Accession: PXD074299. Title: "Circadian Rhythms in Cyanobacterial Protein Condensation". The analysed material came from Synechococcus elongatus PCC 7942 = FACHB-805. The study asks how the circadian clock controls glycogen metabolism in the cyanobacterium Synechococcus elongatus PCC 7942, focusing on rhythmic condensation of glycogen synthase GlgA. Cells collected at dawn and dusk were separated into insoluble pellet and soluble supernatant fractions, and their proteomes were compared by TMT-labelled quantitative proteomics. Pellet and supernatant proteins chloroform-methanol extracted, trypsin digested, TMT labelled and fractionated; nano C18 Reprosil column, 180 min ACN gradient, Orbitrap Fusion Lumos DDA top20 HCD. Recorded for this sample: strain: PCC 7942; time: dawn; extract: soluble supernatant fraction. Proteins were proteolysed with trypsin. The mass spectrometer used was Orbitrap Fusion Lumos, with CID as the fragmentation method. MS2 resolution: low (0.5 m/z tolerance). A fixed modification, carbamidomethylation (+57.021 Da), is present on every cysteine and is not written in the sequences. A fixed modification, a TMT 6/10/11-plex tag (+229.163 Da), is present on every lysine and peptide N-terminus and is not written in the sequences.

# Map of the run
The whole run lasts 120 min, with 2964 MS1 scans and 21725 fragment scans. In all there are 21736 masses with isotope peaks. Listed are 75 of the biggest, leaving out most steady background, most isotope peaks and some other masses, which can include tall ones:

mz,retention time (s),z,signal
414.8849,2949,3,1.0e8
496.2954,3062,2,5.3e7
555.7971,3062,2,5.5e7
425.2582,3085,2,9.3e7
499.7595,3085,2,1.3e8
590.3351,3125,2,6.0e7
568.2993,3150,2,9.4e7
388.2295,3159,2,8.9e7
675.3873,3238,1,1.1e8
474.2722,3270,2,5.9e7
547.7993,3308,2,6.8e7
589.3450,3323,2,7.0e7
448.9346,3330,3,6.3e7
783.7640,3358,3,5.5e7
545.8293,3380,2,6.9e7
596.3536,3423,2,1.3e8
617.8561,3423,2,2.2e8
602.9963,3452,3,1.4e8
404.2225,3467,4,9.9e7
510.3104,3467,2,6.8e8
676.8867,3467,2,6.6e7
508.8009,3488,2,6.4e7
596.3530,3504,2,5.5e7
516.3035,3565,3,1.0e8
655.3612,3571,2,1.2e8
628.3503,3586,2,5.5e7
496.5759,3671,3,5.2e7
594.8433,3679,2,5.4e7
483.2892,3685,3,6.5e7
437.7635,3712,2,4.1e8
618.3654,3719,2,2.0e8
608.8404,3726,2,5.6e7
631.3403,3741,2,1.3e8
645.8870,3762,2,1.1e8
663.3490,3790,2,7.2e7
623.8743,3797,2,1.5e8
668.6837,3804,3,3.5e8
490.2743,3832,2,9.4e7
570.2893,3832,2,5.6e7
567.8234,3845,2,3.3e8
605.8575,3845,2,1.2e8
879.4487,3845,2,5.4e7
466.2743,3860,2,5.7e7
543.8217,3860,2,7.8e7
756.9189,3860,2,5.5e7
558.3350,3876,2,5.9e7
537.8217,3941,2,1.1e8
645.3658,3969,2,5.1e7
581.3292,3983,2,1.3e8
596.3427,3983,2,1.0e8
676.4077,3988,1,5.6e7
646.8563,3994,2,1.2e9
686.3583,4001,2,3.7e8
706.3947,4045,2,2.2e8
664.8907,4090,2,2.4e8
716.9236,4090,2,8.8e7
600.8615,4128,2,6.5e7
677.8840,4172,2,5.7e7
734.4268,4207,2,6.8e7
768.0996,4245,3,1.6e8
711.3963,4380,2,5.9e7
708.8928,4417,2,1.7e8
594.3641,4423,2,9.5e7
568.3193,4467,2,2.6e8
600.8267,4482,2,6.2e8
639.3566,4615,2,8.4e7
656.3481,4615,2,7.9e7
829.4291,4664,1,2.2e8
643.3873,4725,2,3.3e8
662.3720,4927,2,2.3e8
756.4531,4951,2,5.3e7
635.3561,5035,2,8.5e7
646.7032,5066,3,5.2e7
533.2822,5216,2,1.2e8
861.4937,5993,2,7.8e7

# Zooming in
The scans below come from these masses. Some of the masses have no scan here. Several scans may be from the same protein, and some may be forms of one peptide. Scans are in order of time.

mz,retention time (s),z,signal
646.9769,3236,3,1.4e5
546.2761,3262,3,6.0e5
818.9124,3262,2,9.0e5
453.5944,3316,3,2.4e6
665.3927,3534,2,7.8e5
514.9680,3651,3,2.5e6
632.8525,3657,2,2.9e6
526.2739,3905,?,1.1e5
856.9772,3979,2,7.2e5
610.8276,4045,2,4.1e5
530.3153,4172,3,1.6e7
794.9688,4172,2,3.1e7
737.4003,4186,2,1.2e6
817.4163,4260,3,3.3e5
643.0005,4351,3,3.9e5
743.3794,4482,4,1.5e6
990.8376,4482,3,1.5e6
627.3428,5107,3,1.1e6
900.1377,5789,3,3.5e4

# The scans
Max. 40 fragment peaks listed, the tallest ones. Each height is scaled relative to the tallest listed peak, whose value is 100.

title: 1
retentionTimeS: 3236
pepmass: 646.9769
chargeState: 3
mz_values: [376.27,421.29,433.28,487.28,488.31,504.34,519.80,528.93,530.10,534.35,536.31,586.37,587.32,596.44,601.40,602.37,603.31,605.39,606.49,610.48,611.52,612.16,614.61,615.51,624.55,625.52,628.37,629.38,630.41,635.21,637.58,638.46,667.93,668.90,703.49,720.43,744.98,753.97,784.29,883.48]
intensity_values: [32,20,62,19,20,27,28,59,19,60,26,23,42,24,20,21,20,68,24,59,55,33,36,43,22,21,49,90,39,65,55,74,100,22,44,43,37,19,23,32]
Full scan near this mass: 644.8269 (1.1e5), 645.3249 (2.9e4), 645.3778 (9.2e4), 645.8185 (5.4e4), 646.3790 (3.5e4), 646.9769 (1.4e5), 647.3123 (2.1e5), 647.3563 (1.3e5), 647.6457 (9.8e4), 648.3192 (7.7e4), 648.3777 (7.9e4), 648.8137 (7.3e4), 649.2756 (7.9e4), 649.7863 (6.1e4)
Assignment: CPCHGSQYDATGK - confident, 99%
Peaks accounted for: y1 = 376.27 | b5(2+) = 421.29 | y2 = 433.28 | b2 = 487.28 | b7-H2O(2+) = 519.80 | b7(2+) = 528.93 | y3 = 534.35 | b8-H2O(2+) = 601.40 | y4 = 605.39 | y4 13C = 606.49 | b8(2+) = 610.48 | b9(2+) = 667.93 | b10(2+) = 703.49 | y5 = 720.43 | b11(2+) = 753.97 | b4 = 784.29 | y6 = 883.48

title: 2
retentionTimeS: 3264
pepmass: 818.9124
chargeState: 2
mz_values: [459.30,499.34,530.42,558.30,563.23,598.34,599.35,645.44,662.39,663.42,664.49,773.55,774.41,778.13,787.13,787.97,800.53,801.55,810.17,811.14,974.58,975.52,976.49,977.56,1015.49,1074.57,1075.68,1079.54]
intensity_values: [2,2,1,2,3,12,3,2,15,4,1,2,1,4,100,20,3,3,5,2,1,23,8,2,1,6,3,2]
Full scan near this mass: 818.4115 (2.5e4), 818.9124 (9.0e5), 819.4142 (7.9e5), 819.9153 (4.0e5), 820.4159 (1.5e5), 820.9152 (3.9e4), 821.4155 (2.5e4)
Assignment: TQVSGASDVPSM(ox)GR - fairly confident, 90%
Peaks accounted for: b2 = 459.30 | a3 = 530.42 | b3 = 558.30 | y5 = 563.23 | y6 = 662.39 | y6 13C = 663.42 | parent-H2O(2+) = 810.17 | b8 = 975.52 | b8 13C = 976.49 | b9 = 1074.57 | b9 13C = 1075.68

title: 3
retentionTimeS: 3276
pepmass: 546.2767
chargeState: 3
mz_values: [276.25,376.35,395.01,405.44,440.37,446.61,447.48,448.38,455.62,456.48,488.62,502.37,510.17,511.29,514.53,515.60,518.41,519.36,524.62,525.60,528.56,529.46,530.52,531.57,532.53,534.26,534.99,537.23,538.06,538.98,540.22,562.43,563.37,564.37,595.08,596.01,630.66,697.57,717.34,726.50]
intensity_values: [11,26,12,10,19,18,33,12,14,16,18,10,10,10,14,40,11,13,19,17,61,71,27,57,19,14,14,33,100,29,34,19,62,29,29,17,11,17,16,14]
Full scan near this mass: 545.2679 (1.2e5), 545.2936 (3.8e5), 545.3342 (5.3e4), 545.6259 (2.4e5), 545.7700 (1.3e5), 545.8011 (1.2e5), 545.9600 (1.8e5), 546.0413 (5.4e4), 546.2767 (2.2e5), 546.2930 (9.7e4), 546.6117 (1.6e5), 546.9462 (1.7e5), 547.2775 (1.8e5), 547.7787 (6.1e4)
Assignment: TQVSGASDVPSM(ox)GR - tentative, 60%
Peaks accounted for: b9(2+) = 538.06 | y11(2+) = 540.22 | y5 = 563.37 | y5 13C = 564.37

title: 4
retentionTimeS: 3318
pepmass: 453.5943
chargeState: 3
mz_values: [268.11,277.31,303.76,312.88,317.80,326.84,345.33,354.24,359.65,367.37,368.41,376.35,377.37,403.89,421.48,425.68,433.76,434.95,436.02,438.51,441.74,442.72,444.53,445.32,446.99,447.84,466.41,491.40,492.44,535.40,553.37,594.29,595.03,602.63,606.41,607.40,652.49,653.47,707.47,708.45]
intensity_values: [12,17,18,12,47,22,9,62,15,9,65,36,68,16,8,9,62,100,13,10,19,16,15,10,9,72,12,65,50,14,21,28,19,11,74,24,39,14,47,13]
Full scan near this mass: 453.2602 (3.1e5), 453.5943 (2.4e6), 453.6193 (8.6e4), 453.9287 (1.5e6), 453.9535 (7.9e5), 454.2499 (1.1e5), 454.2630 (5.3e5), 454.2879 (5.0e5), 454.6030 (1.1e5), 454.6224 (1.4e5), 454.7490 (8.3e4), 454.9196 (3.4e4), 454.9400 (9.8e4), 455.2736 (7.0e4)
Assignment: HVSVTDDK - confident, 99%
Peaks accounted for: b3(2+) = 277.31 | y3(2+) = 303.76 | b4(2+) = 326.84 | y4(2+) = 354.24 | b1 = 367.37 | b5-H2O(2+) = 368.41 | y1 = 376.35 | b5(2+) = 377.37 | y5(2+) = 403.89 | b6(2+) = 434.95 | b2 = 466.41 | y2 = 491.40 | b3-H2O = 535.40 | b3 = 553.37 | y3 = 606.41 | y3 13C = 607.40 | b4 = 652.49 | b4 13C = 653.47 | y4 = 707.47 | y4 13C = 708.45

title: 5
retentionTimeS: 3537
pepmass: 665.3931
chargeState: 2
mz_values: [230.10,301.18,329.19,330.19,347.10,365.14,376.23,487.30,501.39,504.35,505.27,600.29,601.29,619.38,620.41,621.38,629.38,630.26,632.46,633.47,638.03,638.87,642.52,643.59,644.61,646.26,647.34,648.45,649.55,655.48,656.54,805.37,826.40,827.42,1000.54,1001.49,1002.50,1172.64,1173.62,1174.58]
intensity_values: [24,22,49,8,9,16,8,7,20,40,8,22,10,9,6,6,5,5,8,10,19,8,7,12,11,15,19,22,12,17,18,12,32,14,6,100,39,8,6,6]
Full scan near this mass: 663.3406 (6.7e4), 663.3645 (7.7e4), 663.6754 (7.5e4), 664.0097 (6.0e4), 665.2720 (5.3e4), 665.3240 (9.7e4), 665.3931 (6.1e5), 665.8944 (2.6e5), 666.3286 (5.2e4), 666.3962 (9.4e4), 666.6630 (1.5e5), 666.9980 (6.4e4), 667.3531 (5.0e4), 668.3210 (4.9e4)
Assignment: VPVGEDQK - confident, 99%
Peaks accounted for: a1 = 301.18 | b1 = 329.19 | y1 = 376.23 | y2-NH3 = 487.30 | y7(2+) = 501.39 | y2 = 504.35 | y2 13C = 505.27 | y3 = 619.38 | parent-H2O(2+) = 656.54 | y5 = 805.37 | b6 = 826.40 | b6 13C = 827.42 | y7 = 1001.49 | y7 13C = 1002.50

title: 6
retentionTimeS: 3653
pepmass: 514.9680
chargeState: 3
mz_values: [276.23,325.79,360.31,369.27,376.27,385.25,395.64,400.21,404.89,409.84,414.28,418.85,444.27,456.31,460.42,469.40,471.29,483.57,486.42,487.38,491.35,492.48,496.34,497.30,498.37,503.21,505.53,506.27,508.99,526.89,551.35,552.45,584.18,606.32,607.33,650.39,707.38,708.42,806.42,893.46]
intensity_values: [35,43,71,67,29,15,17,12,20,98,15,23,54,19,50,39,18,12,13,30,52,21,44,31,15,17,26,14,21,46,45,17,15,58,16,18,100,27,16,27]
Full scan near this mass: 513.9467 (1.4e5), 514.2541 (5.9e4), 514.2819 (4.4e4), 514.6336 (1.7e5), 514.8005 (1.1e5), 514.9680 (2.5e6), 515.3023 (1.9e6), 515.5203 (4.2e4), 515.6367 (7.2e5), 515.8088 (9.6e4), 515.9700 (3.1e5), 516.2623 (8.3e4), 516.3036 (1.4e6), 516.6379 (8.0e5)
Relative to scan 4, the neutral mass is about 184.12 Da heavier. Shared peaks include that scan's y1, y2, y3 and y4. Shifted by that mass, divided by the ion's charge: scan 4's b1 to 551.35 (b3 here), b2 to 650.39 (b4 here), b3(2+) to 369.27 (b5(2+) here), b4(2+) to 418.85 (b6(2+) here), b5(2+) to 469.40 (b7(2+) here).
Assignment: LAHVSVTDDK - confident, 99%
Peaks accounted for: b3(2+) = 276.23 | b4(2+) = 325.79 | b5(2+) = 369.27 | y1 = 376.27 | b2 = 414.28 | b6(2+) = 418.85 | b7-H2O(2+) = 460.42 | b7(2+) = 469.40 | y2 = 491.35 | y2 13C = 492.48 | parent-H2O(3+) = 508.99 | b8(2+) = 526.89 | b3 = 551.35 | b3 13C = 552.45 | b9(2+) = 584.18 | y3 = 606.32 | y3 13C = 607.33 | b4 = 650.39 | y4 = 707.38 | y4 13C = 708.42 | y5 = 806.42 | y6 = 893.46

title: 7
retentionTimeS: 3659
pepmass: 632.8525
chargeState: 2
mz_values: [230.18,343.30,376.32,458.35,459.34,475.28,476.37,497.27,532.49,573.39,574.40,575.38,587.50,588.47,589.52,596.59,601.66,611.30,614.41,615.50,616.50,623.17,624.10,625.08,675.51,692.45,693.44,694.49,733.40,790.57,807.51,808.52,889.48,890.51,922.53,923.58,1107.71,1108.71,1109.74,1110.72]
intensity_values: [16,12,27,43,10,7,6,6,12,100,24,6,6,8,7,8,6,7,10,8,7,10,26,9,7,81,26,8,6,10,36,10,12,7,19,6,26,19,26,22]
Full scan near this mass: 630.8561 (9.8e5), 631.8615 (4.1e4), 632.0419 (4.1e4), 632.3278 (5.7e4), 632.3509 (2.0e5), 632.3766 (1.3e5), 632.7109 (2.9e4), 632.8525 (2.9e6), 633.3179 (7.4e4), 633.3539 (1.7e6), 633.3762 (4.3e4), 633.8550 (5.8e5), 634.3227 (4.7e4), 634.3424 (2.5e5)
Assignment: LDDCGVK - confident, 99%
Peaks accounted for: b1 = 343.30 | y1 = 376.32 | b2 = 458.35 | b2 13C = 459.34 | y2 = 475.28 | y3 = 532.49 | b3 = 573.39 | b3 13C = 574.40 | parent-H2O(2+) = 624.10 | y4-NH3 = 675.51 | y4 = 692.45 | y4 13C = 693.44 | b4 = 733.40 | b5 = 790.57 | y5 = 807.51 | y5 13C = 808.52 | b6 = 889.48 | b6 13C = 890.51 | y6 = 922.53 | y6 13C = 923.58

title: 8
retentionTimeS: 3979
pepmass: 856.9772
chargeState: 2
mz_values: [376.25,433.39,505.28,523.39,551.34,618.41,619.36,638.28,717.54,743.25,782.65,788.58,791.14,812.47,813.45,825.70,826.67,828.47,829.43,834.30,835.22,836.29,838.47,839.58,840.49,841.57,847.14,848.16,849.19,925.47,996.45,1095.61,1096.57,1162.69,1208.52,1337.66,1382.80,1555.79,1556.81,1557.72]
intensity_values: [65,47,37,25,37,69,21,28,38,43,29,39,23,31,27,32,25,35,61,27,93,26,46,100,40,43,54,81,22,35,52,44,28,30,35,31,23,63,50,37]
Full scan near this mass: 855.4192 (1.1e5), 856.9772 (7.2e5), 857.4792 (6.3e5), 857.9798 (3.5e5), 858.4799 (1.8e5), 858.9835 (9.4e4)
Assignment: TGYSTDAAVLEK - confident, 99%
Peaks accounted for: y1 = 376.25 | y2 = 505.28 | a3 = 523.39 | b3 = 551.34 | y3 = 618.41 | y3 13C = 619.36 | b4 = 638.28 | y4 = 717.54 | y5 = 788.58 | parent-H2O(2+) = 848.16 | b7 = 925.47 | b8 = 996.45 | b9 = 1095.61 | b9 13C = 1096.57 | y9 = 1162.69 | b10 = 1208.52 | b11 = 1337.66 | y11 = 1382.80

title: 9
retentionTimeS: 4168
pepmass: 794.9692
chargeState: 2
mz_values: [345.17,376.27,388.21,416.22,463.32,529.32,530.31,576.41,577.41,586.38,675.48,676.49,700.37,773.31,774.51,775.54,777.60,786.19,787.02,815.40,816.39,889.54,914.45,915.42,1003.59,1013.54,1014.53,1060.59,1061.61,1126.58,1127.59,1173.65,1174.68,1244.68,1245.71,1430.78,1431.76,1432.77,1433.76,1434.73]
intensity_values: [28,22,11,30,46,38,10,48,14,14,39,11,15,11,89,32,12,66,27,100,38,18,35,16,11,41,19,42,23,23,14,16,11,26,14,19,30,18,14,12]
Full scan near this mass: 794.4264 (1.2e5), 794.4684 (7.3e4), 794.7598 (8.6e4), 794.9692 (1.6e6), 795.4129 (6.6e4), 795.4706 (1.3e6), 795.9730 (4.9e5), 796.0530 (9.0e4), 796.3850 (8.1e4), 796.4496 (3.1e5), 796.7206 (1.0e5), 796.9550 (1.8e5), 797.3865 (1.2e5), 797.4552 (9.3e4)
Assignment: DALGNDVVLSK - confident, 99%
Peaks accounted for: b1 = 345.17 | y1 = 376.27 | a2 = 388.21 | b2 = 416.22 | y2 = 463.32 | b3 = 529.32 | b3 13C = 530.31 | y3 = 576.41 | y3 13C = 577.41 | b4 = 586.38 | y4 = 675.48 | y4 13C = 676.49 | b5 = 700.37 | y5 = 774.51 | y5 13C = 775.54 | parent-H2O(2+) = 786.19 | b6 = 815.40 | b6 13C = 816.39 | y6 = 889.54 | b7 = 914.45 | b7 13C = 915.42 | y7 = 1003.59 | b8 = 1013.54 | b8 13C = 1014.53 | y8 = 1060.59 | y8 13C = 1061.61 | b9 = 1126.58 | b9 13C = 1127.59 | y9 = 1173.65 | y9 13C = 1174.68 | y10 = 1244.68 | y10 13C = 1245.71

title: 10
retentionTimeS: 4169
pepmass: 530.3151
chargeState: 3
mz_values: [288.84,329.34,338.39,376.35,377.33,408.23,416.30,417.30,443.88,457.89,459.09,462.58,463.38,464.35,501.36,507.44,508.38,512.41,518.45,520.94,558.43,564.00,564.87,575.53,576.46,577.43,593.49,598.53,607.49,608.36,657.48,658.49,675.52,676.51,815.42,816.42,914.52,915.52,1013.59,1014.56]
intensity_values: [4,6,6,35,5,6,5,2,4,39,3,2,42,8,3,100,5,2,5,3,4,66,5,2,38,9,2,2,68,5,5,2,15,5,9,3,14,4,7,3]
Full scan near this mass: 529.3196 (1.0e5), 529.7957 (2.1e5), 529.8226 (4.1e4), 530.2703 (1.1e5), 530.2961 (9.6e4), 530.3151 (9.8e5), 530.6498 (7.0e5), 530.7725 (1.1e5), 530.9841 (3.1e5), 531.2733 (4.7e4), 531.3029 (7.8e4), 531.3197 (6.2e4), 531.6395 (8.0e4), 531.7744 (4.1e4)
The same neutral mass as scan 9, at another charge and at about the same time. Shared peaks include that scan's b2, b6, b7, b8, y1, y2, y3 and y4.
Assignment: DALGNDVVLSK - confident, 99%
Peaks accounted for: y3(2+) = 288.84 | y4(2+) = 338.39 | y1 = 376.35 | y1 13C = 377.33 | b6(2+) = 408.23 | b2 = 416.30 | b2 13C = 417.30 | b7(2+) = 457.89 | y2 = 463.38 | y2 13C = 464.35 | a3 = 501.36 | b8(2+) = 507.44 | b9(2+) = 564.00 | y3 = 576.46 | y3 13C = 577.43 | b10-H2O(2+) = 598.53 | b10(2+) = 607.49 | y4-H2O = 657.48 | y4 = 675.52 | y4 13C = 676.51 | b6 = 815.42 | b6 13C = 816.42 | b7 = 914.52 | b7 13C = 915.52 | b8 = 1013.59 | b8 13C = 1014.56

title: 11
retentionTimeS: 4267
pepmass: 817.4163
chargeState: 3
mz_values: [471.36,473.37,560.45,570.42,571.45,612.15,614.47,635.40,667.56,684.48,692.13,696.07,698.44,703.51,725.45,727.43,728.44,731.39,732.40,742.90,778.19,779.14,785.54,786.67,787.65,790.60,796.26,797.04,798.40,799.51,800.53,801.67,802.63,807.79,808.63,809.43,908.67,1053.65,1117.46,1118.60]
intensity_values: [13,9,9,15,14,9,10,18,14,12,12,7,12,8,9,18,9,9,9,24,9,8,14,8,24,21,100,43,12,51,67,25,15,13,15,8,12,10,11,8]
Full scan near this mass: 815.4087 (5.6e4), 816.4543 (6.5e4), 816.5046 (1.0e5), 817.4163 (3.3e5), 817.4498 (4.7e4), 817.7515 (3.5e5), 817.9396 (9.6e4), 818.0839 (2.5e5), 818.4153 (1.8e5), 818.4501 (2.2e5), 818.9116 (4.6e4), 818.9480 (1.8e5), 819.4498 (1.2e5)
Assignment: AGIVGADGPTHQGM(ox)YDIAYLR - fairly confident, 90%
Peaks accounted for: b3 = 471.36 | b4 = 570.42 | y10-H2O(2+) = 614.47 | y5 = 635.40 | b12(2+) = 667.56 | y11(2+) = 692.13 | b13(2+) = 696.07 | b6 = 698.44 | b16(2+) = 908.67 | y9 = 1117.46 | y9 13C = 1118.60

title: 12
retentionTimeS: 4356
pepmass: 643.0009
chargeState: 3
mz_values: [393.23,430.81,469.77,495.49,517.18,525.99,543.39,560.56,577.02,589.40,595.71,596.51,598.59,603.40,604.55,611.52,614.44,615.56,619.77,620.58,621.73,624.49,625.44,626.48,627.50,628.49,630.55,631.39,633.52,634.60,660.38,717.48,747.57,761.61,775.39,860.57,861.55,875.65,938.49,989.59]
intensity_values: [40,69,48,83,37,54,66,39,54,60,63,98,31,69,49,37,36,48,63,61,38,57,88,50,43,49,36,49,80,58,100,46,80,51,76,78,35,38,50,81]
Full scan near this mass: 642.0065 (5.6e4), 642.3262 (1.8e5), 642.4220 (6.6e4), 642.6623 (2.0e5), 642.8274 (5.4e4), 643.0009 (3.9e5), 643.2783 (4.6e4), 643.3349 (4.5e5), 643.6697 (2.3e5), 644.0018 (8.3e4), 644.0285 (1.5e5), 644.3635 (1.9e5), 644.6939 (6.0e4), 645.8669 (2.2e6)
Assignment: M(ox)LVTGIEYDGPIAM(ox)R - confident, 99%
Peaks accounted for: y3 = 393.23 | y8(2+) = 469.77 | b7(2+) = 495.49 | b8(2+) = 577.02 | b3 = 589.40 | y5 = 603.40 | y6 = 660.38 | b5 = 747.57 | y7 = 775.39 | b6 = 860.57 | b6 13C = 861.55 | y8 = 938.49 | b7 = 989.59

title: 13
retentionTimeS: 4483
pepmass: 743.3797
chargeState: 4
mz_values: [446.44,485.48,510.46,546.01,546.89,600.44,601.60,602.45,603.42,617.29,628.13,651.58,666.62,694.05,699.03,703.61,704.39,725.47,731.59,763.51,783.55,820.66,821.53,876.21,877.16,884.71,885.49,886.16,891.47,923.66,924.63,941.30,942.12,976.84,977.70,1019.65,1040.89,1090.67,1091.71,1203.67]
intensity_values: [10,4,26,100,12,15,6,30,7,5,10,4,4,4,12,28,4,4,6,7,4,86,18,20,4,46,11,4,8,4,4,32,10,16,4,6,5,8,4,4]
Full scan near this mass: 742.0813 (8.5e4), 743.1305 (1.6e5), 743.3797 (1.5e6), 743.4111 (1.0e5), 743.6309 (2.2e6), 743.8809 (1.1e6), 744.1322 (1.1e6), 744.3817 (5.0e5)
Assignment: AIADYQQALQFSPGDAAAHNNLGNVR - fairly confident, 90%
Peaks accounted for: b6(2+) = 446.44 | b3 = 485.48 | b7(2+) = 510.46 | b8(2+) = 546.01 | b4 = 600.44 | b4 13C = 601.60 | b9(2+) = 602.45 | y18(3+) = 628.13 | y14(2+) = 703.61 | b5 = 763.51 | y16(2+) = 820.66 | y17(2+) = 884.71 | b6 = 891.47 | y8 = 923.66 | y18(2+) = 941.30 | y19(2+) = 976.84 | b7 = 1019.65 | y20(2+) = 1040.89 | b8 = 1090.67 | b8 13C = 1091.71 | b9 = 1203.67

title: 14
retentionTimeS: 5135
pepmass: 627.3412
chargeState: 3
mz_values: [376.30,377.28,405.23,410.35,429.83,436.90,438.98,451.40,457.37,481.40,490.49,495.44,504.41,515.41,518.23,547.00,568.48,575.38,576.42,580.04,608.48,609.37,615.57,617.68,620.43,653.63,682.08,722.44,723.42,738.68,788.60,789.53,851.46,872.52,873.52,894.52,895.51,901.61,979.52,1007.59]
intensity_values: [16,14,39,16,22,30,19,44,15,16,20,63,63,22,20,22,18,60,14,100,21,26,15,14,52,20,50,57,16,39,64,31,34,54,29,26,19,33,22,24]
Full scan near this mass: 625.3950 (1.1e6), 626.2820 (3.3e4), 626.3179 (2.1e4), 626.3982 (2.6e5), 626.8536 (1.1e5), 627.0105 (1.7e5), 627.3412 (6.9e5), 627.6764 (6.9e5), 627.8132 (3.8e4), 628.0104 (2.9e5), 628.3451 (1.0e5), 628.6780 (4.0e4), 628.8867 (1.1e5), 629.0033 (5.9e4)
Assignment: NLYPALQEFGLTER - confident, 99%
Peaks accounted for: y3 = 405.23 | b2 = 457.37 | y8-H2O(2+) = 481.40 | y8(2+) = 490.49 | b7(2+) = 515.41 | y4 = 518.23 | y9(2+) = 547.00 | y5 = 575.38 | y5 13C = 576.42 | b8(2+) = 580.04 | b3 = 620.43 | b9(2+) = 653.63 | b10(2+) = 682.08 | y6 = 722.44 | y6 13C = 723.42 | b11(2+) = 738.68 | b5 = 788.60 | b5 13C = 789.53 | y7 = 851.46 | b6 = 901.61 | y8 = 979.52

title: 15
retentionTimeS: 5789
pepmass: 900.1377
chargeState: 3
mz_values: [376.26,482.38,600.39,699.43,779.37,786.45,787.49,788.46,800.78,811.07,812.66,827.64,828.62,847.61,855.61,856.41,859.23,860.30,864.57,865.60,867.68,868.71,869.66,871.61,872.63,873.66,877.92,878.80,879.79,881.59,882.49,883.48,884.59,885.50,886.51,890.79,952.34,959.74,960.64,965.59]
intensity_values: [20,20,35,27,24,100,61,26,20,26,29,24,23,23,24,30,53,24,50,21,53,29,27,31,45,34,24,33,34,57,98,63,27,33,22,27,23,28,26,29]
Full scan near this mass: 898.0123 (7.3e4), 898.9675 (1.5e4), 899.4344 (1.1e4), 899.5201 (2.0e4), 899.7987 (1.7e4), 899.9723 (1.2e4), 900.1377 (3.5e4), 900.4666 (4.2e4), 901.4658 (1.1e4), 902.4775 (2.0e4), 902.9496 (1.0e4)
Assignment: none found

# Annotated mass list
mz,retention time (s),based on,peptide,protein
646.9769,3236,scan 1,CPCHGSQYDATGK,petC
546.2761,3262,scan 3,TQVSGASDVPSM(ox)GR (uncertain),"petC, if the peptide is right"
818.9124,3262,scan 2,TQVSGASDVPSM(ox)GR,petC
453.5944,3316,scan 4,HVSVTDDK,petC
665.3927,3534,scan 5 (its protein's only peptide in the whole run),VPVGEDQK,trpS (rests on one peptide)
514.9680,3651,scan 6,LAHVSVTDDK,petC
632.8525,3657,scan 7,LDDCGVK,Nitrate reductase associated protein (Q31PQ6)
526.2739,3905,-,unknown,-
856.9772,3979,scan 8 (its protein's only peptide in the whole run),TGYSTDAAVLEK,polA (rests on one peptide)
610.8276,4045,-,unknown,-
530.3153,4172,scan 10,DALGNDVVLSK,petC
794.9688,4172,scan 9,DALGNDVVLSK,petC
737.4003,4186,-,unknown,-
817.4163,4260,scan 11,AGIVGADGPTHQGM(ox)YDIAYLR,dxs
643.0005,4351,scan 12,M(ox)LVTGIEYDGPIAM(ox)R,dxs
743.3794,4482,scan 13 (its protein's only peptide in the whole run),AIADYQQALQFSPGDAAAHNNLGNVR,TPR repeat (Q31LR7) (rests on one peptide)
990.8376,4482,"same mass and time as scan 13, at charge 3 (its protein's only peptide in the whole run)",AIADYQQALQFSPGDAAAHNNLGNVR,TPR repeat (Q31LR7) (rests on one peptide)
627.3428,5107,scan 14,NLYPALQEFGLTER,Nitrate reductase associated protein (Q31PQ6)
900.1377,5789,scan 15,unknown,-

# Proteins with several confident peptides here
- Scans 1, 2, 4, 6, 9 and 10: 5 peptides of Cytochrome b6-f complex iron-sulfur subunit (petC, Q31NV7). These scans cover residues 2-15, 58-68, 126-138 and 150-159 of its 179 residues. Scan 3 may belong here too.
- Scans 7 and 14: 2 peptides of Nitrate reductase associated protein (Synpcc7942_0933, Q31PQ6). These scans cover residues 40-46 and 152-165 of its 171 residues.
- Scans 11 and 12: 2 peptides of 1-deoxy-D-xylulose-5-phosphate synthase (dxs, Q8GAA0). These scans cover residues 421-441 and 460-474 of its 636 residues.